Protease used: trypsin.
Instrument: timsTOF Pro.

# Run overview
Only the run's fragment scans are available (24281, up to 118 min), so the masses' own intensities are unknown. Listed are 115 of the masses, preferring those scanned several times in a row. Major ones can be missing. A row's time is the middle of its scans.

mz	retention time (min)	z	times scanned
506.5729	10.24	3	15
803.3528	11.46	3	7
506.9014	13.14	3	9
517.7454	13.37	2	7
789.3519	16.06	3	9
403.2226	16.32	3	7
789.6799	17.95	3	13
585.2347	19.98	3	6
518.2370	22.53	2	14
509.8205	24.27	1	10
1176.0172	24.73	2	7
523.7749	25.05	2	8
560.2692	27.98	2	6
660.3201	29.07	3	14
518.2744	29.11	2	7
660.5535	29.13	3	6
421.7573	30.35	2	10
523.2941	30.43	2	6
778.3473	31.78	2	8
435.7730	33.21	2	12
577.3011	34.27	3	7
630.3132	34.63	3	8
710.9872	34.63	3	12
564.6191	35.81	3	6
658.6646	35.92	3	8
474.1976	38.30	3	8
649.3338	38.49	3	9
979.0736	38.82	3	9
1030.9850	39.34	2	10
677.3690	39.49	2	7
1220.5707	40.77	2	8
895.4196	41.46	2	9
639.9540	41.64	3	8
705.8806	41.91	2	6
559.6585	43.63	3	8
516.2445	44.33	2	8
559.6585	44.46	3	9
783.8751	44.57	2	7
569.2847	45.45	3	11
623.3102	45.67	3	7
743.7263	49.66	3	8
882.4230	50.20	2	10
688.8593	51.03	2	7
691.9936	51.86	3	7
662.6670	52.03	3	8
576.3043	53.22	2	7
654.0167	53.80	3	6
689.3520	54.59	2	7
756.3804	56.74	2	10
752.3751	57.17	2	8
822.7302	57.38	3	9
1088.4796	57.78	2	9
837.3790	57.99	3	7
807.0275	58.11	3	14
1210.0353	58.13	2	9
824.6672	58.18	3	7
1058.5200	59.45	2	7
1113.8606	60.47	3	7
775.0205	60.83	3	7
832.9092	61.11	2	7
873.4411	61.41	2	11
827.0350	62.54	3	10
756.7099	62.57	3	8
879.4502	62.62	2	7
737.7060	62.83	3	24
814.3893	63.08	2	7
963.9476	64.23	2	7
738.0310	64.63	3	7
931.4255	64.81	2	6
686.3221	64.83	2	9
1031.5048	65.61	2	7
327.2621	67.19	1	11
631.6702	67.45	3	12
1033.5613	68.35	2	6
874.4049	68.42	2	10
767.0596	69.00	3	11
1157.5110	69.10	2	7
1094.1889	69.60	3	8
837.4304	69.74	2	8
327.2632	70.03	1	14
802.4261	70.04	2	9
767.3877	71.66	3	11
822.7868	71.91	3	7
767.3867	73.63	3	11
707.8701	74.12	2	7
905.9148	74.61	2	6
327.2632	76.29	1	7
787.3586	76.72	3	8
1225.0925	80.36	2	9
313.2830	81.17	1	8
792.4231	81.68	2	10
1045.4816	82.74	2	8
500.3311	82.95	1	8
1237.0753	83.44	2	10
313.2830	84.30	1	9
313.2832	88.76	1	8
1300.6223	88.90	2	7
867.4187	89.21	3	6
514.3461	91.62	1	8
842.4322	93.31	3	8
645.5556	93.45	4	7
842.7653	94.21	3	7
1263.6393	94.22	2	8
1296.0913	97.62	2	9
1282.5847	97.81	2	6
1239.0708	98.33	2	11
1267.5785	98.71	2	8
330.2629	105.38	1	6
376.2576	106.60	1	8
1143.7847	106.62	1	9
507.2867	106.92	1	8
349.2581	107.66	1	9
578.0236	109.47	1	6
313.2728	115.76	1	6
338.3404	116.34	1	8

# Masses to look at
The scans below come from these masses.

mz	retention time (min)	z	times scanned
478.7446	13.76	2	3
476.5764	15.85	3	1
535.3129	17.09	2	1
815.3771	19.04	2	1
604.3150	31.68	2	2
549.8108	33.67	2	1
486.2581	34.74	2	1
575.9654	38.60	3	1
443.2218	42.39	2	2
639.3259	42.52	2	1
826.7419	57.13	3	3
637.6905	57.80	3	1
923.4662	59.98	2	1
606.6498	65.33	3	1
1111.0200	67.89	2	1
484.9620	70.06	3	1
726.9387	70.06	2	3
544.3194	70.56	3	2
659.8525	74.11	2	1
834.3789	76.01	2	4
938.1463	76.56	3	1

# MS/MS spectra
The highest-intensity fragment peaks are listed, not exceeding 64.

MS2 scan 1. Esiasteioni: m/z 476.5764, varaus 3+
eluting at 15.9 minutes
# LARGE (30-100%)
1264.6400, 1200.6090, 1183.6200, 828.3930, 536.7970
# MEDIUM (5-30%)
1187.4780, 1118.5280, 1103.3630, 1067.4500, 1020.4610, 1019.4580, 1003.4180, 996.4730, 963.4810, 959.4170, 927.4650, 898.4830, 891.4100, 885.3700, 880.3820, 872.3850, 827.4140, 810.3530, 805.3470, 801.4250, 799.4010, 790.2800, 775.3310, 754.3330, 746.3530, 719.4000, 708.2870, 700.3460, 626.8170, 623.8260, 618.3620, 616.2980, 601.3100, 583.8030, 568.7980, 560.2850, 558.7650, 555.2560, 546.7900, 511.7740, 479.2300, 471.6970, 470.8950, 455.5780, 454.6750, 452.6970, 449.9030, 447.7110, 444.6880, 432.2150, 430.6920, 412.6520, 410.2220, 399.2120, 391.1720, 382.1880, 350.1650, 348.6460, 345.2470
Possible peptides:
* YQNRM(ox)TC(cam)IVVK, 0.99
Explained peaks:
1264.64	y10
536.80	y9-CH4SO 2+
568.80	y9 2+
719.40	y6
470.90	p-NH3 3+
1118.53	b9-CH4SO
560.29	y9-NH3 2+
618.36	y5
511.77	y8 2+
345.25	y3
623.83	y10-H2O 2+
810.35	b6
1020.46	b8-CH4SO isotope
1019.46	b8-CH4SO
746.35	b6-CH4SO

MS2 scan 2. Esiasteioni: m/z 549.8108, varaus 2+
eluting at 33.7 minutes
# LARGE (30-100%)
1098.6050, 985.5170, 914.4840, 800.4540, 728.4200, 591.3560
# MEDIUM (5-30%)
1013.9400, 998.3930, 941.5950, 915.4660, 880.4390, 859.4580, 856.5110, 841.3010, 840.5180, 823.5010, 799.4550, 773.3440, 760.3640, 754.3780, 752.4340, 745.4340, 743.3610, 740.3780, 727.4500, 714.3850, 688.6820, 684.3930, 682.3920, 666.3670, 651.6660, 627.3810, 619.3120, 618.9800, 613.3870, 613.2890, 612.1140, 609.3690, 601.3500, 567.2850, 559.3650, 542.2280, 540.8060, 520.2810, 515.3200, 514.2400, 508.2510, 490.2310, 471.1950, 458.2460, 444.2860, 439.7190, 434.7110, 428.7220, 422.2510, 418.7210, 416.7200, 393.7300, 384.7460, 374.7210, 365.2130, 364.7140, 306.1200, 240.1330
Possible peptides:
* IADAHFVGIR, 0.90
Explained peaks:
985.52	y9
914.48	y8
1098.61	p
728.42	y6
591.36	y5
444.29	y4
799.46	y7
540.81	p-H2O 2+
754.38	b7
508.25	b5
471.20	internal-DAHF
364.71	y6 2+

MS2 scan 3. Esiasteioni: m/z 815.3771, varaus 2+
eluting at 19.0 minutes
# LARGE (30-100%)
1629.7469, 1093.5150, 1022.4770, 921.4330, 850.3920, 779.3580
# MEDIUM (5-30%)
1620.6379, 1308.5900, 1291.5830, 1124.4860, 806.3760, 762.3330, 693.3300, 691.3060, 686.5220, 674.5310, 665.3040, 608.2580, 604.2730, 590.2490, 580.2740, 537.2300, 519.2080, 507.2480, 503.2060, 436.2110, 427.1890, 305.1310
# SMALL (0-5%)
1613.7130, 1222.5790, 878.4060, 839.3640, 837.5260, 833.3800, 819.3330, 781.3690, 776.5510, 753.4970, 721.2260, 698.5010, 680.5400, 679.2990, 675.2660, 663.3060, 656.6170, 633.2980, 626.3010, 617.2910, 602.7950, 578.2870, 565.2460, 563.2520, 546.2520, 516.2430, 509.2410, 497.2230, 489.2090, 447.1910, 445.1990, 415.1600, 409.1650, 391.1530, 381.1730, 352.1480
Possible peptides:
* YSASQATAASNAASSSR, 0.99
Explained peaks:
1022.48	y11
921.43	y10
850.39	y9
779.36	y8
1093.52	y12
806.38	p-H2O 2+
1308.59	y14
691.31	b7-H2O
608.26	b6
537.23	b5
590.25	b6-H2O
436.21	y4
507.25	y5
762.33	b8-H2O
519.21	b5-H2O
1291.58	y14-NH3
833.38	b9-H2O
381.17	y8-H2O 2+
391.15	b4-H2O
578.29	y6
409.17	b4

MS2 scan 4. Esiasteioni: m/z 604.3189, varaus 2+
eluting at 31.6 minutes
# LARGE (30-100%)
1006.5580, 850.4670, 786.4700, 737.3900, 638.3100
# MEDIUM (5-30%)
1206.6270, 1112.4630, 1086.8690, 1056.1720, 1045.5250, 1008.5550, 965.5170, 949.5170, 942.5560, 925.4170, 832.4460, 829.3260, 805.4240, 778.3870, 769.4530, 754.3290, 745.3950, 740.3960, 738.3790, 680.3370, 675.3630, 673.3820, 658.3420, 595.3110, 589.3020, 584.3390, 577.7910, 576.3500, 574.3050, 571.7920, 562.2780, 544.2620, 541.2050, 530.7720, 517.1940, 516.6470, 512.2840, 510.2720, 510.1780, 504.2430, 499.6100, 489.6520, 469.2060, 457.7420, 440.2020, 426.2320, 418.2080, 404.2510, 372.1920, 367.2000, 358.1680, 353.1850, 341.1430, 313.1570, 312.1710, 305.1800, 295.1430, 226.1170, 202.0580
Possible peptides:
* SNGVLVSM(ox)VTGK, 0.99
Explained peaks:
850.47	y8
737.39	y7
638.31	y6
1006.56	y10
786.47	y8-CH4SO
341.14	b4-NH3
673.38	y7-CH4SO
595.31	p-H2O 2+
305.18	y3
404.25	y4
832.45	y8-H2O
358.17	b4
942.56	y10-CH4SO
740.40	b8-CH4SO

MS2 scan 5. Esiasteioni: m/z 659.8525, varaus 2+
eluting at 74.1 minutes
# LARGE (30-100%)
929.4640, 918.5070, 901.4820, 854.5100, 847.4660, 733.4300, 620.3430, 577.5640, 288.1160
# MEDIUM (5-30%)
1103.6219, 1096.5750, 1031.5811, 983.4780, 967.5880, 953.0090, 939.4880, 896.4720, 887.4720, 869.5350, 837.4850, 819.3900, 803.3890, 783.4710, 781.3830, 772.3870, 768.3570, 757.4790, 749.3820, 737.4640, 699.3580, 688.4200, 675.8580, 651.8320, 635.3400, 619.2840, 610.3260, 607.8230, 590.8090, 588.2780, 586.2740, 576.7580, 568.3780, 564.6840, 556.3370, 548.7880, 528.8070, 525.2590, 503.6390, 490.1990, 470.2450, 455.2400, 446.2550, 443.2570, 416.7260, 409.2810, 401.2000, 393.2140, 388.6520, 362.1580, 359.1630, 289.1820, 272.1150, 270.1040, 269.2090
Possible peptides:
* DTALANIINM(ox)VK, 0.99
Explained peaks:
918.51	y8
847.47	y7
620.34	y5
288.12	b3
901.48	y8-NH3
733.43	y6
1031.58	y9
401.20	b4
783.47	y7-CH4SO
270.10	b3-H2O
967.59	y9-CH4SO
586.27	b6
699.36	b7
443.26	y4-CH4SO
393.21	y3

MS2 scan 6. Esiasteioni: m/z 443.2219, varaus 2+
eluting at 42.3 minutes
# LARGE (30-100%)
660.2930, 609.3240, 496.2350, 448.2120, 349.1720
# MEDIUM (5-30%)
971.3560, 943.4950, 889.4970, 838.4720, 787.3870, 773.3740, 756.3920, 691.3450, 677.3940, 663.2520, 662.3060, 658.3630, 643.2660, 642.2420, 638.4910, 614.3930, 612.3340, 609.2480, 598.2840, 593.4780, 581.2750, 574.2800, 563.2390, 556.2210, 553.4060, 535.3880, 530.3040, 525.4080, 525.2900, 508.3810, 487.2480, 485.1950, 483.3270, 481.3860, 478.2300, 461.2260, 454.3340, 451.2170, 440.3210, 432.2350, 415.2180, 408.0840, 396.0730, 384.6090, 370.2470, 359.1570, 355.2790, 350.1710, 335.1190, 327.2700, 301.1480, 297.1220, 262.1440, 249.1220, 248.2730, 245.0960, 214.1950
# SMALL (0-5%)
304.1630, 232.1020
Possible peptides:
* EFIFSDK, 0.99
Explained peaks:
496.24	y4
609.32	y5
349.17	y3
478.23	y4-H2O
249.12	a2
756.39	y6

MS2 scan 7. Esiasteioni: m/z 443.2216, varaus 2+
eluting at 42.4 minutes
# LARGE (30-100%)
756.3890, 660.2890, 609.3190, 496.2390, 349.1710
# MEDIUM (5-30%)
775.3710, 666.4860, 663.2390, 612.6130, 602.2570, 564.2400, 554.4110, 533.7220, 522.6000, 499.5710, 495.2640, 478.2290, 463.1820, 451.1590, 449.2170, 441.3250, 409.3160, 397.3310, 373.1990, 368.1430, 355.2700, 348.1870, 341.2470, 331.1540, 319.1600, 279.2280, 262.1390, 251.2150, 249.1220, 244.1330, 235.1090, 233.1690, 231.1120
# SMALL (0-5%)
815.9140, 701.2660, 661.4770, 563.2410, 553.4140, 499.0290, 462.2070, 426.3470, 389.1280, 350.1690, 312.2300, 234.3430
Same precursor as scan 6 and at about the same time. Shared peaks include that scan's y3, y4, y5 and y6.
Possible peptides:
* EFIFSDK, 0.99
Explained peaks:
496.24	y4
609.32	y5
756.39	y6
349.17	y3
478.23	y4-H2O
249.12	a2
262.14	y2
235.11	internal-FS

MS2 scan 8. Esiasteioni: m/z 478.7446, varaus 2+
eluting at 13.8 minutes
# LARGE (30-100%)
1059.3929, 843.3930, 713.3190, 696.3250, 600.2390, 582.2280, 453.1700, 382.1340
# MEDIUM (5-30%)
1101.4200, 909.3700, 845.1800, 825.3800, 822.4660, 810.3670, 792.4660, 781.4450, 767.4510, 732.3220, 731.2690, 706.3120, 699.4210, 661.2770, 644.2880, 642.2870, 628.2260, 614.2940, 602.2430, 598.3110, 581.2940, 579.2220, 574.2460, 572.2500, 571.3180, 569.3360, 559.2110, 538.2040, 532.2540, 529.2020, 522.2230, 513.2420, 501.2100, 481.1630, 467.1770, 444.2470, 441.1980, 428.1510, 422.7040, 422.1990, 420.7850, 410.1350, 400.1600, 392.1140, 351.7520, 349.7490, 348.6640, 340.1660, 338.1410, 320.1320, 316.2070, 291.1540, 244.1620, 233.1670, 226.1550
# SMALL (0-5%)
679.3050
Possible peptides:
* IFDHEAPK, 0.99
Explained peaks:
843.39	y7
696.33	y6
453.17	internal-DHEA
382.13	internal-DHE
713.32	b6
444.25	y4
338.14	internal-HEA
642.29	b5
244.16	y2
581.29	y5
529.20	internal-FDHE
400.16	internal-FDH
513.24	b4
320.13	internal-HEA-H2O
348.66	y6 2+
825.38	y7-H2O
810.37	b7
291.15	y5 2+
422.20	y7 2+
233.17	a2
226.16	y2-H2O
679.31	y6-NH3

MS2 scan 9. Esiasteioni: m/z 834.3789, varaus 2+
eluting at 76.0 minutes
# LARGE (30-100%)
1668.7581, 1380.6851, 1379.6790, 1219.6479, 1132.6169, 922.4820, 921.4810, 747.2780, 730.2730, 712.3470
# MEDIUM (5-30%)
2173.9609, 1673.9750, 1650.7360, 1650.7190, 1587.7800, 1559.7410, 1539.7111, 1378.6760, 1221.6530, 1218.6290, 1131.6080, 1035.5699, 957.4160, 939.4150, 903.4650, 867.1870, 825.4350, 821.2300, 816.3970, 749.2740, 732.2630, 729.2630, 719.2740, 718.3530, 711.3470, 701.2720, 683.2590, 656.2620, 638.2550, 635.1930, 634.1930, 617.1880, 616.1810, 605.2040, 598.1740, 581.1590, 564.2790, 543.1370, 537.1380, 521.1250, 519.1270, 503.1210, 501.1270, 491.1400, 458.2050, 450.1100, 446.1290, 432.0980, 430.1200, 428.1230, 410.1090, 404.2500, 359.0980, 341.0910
Possible peptides: unknown

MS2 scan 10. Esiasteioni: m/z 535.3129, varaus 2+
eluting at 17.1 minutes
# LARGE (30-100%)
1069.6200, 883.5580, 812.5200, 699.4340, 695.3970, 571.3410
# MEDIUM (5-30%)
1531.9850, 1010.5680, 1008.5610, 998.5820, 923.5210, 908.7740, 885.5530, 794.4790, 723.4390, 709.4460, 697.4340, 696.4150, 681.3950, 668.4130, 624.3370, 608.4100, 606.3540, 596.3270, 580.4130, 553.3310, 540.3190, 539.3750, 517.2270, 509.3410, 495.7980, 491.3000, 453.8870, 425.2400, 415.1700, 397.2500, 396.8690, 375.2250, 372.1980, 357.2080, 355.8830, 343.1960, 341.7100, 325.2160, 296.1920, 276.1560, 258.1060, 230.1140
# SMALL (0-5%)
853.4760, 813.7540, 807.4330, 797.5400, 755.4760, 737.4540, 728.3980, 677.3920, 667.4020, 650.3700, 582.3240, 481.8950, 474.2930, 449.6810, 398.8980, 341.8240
Possible peptides:
* ADALKPVVEK, 0.99
Explained peaks:
1069.62	p
571.34	y5
883.56	y8
695.40	b7
699.43	y6
812.52	y7
794.48	b8
553.33	y5-H2O
258.11	b3
276.16	y2
998.58	y9
341.71	y6-NH3 2+
375.23	y3
230.11	a3
425.24	internal-PVVE
923.52	b9
357.21	y3-H2O
677.39	b7-H2O
474.29	y4

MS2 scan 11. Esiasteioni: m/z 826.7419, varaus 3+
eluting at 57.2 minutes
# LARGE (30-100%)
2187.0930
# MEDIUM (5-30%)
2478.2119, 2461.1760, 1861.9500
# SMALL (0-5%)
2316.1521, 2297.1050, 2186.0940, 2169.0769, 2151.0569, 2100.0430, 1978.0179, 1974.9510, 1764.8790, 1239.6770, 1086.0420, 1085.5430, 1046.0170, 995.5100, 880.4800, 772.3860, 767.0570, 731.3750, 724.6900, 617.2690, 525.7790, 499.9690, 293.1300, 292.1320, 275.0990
Possible peptides:
* YQPNNPSANRDLLDEGTLYVAK, 0.60
Explained peaks:
2187.09	y20
1861.95	y17
292.13	b2
2169.08	y20-H2O
1086.04	y20-NH3 2+ isotope
617.27	b5
880.48	y8
1085.54	y20-NH3 2+
275.10	b2-NH3
995.51	y9
1764.88	y16

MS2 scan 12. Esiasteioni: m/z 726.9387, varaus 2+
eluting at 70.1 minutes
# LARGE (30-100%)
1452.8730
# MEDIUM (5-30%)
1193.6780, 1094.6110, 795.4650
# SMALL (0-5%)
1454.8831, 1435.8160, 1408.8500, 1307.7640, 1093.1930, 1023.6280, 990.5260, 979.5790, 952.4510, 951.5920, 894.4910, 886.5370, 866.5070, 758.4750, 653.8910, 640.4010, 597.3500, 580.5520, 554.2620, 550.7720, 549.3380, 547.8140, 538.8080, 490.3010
Possible peptides:
* TVRPIEVAIDVLK, 0.99
Explained peaks:
1452.87	p
1094.61	b10
1193.68	b11
795.47	b7
597.35	b11 2+
979.58	b9
866.51	b8
951.59	a9
538.81	b10-H2O 2+
490.30	b9 2+
640.40	y6-H2O
547.81	b10 2+
886.54	y8
653.89	b12 2+

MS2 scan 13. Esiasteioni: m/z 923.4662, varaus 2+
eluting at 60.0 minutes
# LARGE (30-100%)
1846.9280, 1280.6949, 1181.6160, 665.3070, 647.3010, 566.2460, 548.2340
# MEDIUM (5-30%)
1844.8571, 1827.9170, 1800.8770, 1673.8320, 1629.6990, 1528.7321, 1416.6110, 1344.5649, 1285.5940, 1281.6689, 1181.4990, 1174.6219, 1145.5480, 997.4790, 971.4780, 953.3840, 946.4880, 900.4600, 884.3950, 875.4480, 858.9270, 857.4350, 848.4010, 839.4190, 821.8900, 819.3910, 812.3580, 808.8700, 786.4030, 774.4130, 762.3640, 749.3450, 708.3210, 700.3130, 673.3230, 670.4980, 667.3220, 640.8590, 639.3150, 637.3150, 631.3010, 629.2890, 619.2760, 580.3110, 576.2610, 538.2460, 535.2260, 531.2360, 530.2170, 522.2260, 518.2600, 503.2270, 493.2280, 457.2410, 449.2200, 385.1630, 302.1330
Possible peptides:
* TAETYVPLANLSEGQPR, 0.99
Explained peaks:
1181.62	y11
665.31	b6
1280.69	y12
647.30	b6-H2O
566.25	b5
548.23	b5-H2O
971.48	y9
637.32	a6
900.46	y8
673.32	y6
538.25	a5
493.23	internal-ETYV
946.49	b9
762.36	b7
1673.83	y15
875.45	b8
302.13	b3
786.40	y7
640.86	y12 2+
857.44	b8-H2O

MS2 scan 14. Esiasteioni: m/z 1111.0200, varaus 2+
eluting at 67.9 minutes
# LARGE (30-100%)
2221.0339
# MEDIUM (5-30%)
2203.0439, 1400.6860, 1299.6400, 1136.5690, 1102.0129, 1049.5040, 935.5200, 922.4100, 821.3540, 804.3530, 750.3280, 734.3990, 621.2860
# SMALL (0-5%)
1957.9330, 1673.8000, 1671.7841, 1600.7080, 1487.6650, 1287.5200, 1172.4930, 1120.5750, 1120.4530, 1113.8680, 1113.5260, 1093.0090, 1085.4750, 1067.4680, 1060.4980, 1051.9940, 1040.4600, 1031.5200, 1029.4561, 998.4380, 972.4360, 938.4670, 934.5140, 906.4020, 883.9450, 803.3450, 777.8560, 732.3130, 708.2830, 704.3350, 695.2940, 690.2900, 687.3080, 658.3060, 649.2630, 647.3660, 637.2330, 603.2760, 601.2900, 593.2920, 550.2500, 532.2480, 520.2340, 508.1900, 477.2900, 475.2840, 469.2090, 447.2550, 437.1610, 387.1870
Possible peptides:
* TYGDIAEATYSDSLSTANTLK, 0.99
Explained peaks:
2221.03	p
1299.64	y12
1136.57	y11
821.35	b8
750.33	b7
922.41	b9
734.40	y7
1400.69	y13
1102.01	p-H2O 2+
621.29	b6
732.31	b7-H2O
1085.48	b10
603.28	b6-H2O
1287.52	b12
647.37	y6
593.29	a6
550.25	b5
475.28	y4
1671.78	y16
437.16	b4
532.25	b5-H2O
803.35	b8-H2O
1172.49	b11
883.95	y17-H2O 2+
1487.67	b14
1067.47	b10-H2O
1060.50	y20 2+
1031.52	y10-H2O
934.51	y9
1051.99	y20-NH3 2+

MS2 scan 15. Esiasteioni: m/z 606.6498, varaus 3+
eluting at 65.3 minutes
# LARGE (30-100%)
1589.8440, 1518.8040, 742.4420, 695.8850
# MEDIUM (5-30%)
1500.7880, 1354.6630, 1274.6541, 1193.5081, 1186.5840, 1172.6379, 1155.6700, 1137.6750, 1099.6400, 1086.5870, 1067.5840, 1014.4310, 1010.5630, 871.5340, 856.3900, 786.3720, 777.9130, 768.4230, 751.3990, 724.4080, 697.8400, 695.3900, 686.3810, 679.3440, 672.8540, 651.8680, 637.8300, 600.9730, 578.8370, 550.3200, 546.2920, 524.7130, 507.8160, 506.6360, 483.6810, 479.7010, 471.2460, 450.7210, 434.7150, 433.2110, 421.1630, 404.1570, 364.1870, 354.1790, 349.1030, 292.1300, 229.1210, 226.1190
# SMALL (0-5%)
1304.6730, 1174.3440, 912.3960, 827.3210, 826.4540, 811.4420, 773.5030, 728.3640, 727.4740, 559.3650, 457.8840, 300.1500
Possible peptides:
* DLAESFGLDKPSGALVAK, 0.90
Explained peaks:
1589.84	y16
1518.80	y15
742.44	y8
1500.79	y15-H2O
686.38	y14-H2O 2+
695.39	y14 2+
229.12	b2
651.87	y13 2+
600.97	p-NH3 3+
292.13	internal-SFG
1155.67	y12
751.40	y15-NH3 2+
1137.68	y12-H2O
300.15	b3

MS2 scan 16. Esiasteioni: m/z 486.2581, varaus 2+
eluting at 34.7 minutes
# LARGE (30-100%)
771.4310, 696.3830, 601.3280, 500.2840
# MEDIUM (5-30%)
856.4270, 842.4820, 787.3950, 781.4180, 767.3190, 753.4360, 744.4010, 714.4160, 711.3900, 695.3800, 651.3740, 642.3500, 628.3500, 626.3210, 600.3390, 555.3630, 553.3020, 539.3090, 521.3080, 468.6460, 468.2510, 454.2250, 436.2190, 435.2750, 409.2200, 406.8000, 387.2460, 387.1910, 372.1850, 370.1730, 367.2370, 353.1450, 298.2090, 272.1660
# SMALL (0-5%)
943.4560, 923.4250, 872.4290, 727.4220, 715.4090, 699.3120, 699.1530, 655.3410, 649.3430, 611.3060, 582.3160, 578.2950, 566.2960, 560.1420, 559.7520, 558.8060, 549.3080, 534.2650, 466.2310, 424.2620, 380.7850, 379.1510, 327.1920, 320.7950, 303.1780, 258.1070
Possible peptides:
* EAGLTIPDR, 0.99
Explained peaks:
601.33	y5
771.43	y7
500.28	y4
842.48	y8
387.19	y3
454.23	b5-H2O
753.44	y7-H2O
370.17	y3-NH3
714.42	y6
258.11	b3

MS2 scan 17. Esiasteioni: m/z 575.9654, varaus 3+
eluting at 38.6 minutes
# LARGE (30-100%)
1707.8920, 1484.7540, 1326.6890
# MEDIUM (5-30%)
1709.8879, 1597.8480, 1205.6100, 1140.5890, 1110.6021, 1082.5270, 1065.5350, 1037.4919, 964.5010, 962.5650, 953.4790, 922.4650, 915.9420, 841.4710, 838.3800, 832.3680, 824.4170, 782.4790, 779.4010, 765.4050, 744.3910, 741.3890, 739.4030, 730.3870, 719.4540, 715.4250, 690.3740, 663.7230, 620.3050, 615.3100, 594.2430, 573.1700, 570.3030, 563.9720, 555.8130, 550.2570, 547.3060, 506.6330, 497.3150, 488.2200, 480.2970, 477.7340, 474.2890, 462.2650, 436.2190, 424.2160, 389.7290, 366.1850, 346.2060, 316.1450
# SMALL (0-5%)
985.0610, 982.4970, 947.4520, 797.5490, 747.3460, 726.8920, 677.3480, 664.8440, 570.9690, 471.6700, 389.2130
Possible peptides:
* QLSASEPLRVPSDAAGK, 0.75
Explained peaks:
1484.75	y15
1326.69	y13
547.31	y11-NH3 2+
1597.85	y16
690.37	y14-H2O 2+
1110.60	y11
555.81	y11 2+
744.39	y8
570.30	p-NH3 3+
346.21	y4
964.50	b9-H2O

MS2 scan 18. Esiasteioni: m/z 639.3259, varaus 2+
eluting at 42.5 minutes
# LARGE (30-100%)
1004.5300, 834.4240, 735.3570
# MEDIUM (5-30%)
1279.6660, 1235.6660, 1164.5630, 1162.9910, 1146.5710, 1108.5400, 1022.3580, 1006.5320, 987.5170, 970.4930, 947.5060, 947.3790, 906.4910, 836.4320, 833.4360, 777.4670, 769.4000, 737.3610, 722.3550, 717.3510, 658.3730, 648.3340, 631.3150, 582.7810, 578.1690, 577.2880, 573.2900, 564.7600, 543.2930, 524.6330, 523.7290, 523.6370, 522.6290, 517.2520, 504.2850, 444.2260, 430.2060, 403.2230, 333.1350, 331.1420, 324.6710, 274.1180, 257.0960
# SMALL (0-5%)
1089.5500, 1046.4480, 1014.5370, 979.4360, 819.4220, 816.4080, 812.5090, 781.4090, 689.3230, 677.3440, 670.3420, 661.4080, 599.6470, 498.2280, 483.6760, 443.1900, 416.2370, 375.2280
Possible peptides:
* IC(cam)GIVSASDISR, 0.99
Explained peaks:
735.36	y7
834.42	y8
1004.53	y10
1164.56	y11
444.23	b4
648.33	y6
430.21	internal-C(cam)GIV
331.14	b3
947.51	y9
582.78	y11 2+
1146.57	y11-H2O
577.29	y5
543.29	b5
717.35	y7-H2O
987.52	y10-NH3
324.67	y6 2+
274.12	b2
375.23	y3
816.41	y8-H2O

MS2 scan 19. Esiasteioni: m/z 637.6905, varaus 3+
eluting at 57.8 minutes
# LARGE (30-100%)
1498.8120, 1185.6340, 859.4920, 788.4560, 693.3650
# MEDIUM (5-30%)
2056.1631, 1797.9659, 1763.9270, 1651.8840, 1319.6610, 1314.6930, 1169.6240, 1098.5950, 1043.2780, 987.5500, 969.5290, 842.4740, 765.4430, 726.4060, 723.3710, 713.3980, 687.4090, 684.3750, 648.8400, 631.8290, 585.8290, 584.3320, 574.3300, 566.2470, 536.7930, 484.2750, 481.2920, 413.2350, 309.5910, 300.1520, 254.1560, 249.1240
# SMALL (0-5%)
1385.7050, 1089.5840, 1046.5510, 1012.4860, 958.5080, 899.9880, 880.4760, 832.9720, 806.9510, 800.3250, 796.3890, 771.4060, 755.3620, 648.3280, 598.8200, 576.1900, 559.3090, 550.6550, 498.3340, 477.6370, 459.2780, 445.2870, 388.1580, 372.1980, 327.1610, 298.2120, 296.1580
Possible peptides:
* IDALLAEPTQATLEAARK, 0.99
Explained peaks:
1185.63	y11
1498.81	y14
788.46	y7
693.37	y13 2+
859.49	y8
648.84	y12-H2O 2+
687.41	y6
969.53	y9-H2O
574.33	y5
842.47	y8-NH3
1314.69	y12
413.24	b4
987.55	y9
300.15	b3
726.41	b7
1797.97	y17
584.33	y11-H2O 2+
1385.71	y13
327.16	internal-PTQ
298.21	internal-ALL
445.29	y4
832.97	y16-H2O 2+

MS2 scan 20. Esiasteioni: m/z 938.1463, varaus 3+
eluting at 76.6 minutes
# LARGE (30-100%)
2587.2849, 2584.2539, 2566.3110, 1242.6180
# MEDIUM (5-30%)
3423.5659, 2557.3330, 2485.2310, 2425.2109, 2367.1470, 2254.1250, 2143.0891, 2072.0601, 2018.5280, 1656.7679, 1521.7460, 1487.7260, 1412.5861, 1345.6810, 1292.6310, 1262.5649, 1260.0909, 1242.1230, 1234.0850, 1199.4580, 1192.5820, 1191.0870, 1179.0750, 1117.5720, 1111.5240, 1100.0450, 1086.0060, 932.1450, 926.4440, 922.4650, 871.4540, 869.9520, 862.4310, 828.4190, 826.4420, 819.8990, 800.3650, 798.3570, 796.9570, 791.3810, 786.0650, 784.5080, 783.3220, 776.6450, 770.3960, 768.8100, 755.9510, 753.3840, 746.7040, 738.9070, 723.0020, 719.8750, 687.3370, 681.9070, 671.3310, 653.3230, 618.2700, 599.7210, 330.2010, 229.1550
Possible peptides:
* TLAEGQAVTFVEVQGQKGPQADEVTPL, 0.90
Explained peaks:
2584.25	b25
2566.31	b25-H2O
1242.62	b24 2+ isotope
1117.57	b11
770.40	b8
671.33	b7
1242.12	b24 2+
330.20	y3
753.38	b8-NH3
229.16	y2
653.32	b7-H2O
932.15	p-H2O 3+
2367.15	b23-NH3
1345.68	b13
1191.09	y23-NH3 2+
871.45	b9
922.47	b18 2+
1192.58	b23 2+
1292.63	b25 2+

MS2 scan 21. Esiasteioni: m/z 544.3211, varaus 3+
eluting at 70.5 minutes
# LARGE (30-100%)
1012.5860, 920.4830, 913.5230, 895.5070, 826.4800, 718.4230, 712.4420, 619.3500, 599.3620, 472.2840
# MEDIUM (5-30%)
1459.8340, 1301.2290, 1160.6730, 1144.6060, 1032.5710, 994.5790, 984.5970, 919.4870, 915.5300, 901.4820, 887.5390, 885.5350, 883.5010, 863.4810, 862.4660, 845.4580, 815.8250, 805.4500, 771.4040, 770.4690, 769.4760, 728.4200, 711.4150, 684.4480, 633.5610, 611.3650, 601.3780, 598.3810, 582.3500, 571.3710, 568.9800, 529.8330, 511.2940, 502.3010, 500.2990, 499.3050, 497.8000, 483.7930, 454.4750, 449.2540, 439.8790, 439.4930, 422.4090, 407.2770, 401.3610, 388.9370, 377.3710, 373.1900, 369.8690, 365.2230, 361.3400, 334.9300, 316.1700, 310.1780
Possible peptides:
* VRPFVIGGSVFPISR, 0.99
Explained peaks:
472.28	y4
619.35	y5
1012.59	b10
599.36	b5
895.51	b9-H2O
712.44	b6
913.52	b9
826.48	b8
718.42	y6
684.45	a6
769.48	b7
805.45	y7
919.49	y9
500.30	b4
984.60	a10
571.37	a5
994.58	b10-H2O
862.47	y8
1032.57	y10
310.18	y5 2+
511.29	y14 3+
901.48	y9-H2O
497.80	b10-H2O 2+
845.46	y8-NH3
582.35	b5-NH3

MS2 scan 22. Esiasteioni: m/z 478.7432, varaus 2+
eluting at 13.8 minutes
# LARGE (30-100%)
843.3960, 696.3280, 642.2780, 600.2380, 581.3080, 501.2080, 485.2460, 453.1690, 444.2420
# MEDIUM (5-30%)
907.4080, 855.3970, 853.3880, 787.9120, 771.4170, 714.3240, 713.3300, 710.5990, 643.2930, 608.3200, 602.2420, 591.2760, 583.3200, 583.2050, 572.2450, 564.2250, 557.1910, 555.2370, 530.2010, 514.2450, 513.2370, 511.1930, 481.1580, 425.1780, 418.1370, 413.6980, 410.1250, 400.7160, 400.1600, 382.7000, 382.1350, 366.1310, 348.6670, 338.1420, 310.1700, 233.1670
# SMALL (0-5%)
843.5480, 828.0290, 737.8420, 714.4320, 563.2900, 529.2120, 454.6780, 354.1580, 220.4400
Same precursor as scan 8 and at about the same time. The peaks in common include that scan's b4, b5, b6, y4, y5, y6, y6 2+ and y7.
Possible peptides:
* IFDHEAPK, 0.99
Explained peaks:
843.40	y7
696.33	y6
581.31	y5
485.25	a4
453.17	internal-DHEA
642.28	b5
444.24	y4
382.14	internal-DHE
413.70	y7-NH3 2+
713.33	b6
338.14	internal-HEA
348.67	y6 2+
400.16	internal-FDH
233.17	a2
513.24	b4
563.29	y5-H2O

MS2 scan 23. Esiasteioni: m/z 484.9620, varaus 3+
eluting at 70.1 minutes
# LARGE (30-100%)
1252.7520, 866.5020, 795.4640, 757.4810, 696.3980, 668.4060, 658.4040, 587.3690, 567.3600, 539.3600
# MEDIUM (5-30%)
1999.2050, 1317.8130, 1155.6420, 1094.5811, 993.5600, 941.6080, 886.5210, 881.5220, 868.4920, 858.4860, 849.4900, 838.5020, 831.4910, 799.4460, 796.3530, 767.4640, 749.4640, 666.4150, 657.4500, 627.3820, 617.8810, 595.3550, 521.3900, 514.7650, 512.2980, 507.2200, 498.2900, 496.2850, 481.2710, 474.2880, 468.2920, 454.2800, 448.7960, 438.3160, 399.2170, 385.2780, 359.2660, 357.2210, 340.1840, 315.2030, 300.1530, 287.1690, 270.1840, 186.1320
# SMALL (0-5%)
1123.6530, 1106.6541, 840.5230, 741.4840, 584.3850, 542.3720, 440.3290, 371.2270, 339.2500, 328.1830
The same neutral mass as scan 12, in a different charge state and at about the same time. The peaks in common include that scan's b7, b8 and y8.
Possible peptides:
* TVRPIEVAIDVLK, 0.99
Explained peaks:
696.40	b6
757.48	y7
1252.75	y11
795.46	b7
658.40	y6
567.36	b5
587.37	y5
866.50	b8
668.41	a6
539.36	a5
357.22	b3
474.29	y4
300.15	internal-EVA
496.29	internal-RPIE
868.49	y8-H2O
617.88	y11-H2O 2+
359.27	y3
886.52	y8
849.49	b8-NH3
838.50	a8
340.18	b6-NH3 2+
454.28	b4
328.18	internal-IDV

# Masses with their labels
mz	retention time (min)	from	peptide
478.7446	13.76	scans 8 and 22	IFDHEAPK
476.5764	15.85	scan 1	YQNRM(ox)TC(cam)IVVK
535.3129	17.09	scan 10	ADALKPVVEK
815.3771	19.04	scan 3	YSASQATAASNAASSSR
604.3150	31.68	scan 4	SNGVLVSM(ox)VTGK
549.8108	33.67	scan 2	IADAHFVGIR
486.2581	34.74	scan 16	EAGLTIPDR
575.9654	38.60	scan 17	QLSASEPLRVPSDAAGK (uncertain)
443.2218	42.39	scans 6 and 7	EFIFSDK
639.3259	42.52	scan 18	IC(cam)GIVSASDISR
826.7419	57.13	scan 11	YQPNNPSANRDLLDEGTLYVAK (uncertain)
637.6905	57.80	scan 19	IDALLAEPTQATLEAARK
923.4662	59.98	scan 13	TAETYVPLANLSEGQPR
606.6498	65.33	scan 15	DLAESFGLDKPSGALVAK
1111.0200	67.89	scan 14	TYGDIAEATYSDSLSTANTLK
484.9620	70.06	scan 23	TVRPIEVAIDVLK
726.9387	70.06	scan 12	TVRPIEVAIDVLK
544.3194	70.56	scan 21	VRPFVIGGSVFPISR
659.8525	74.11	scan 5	DTALANIINM(ox)VK
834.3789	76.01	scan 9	unknown
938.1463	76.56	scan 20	TLAEGQAVTFVEVQGQKGPQADEVTPL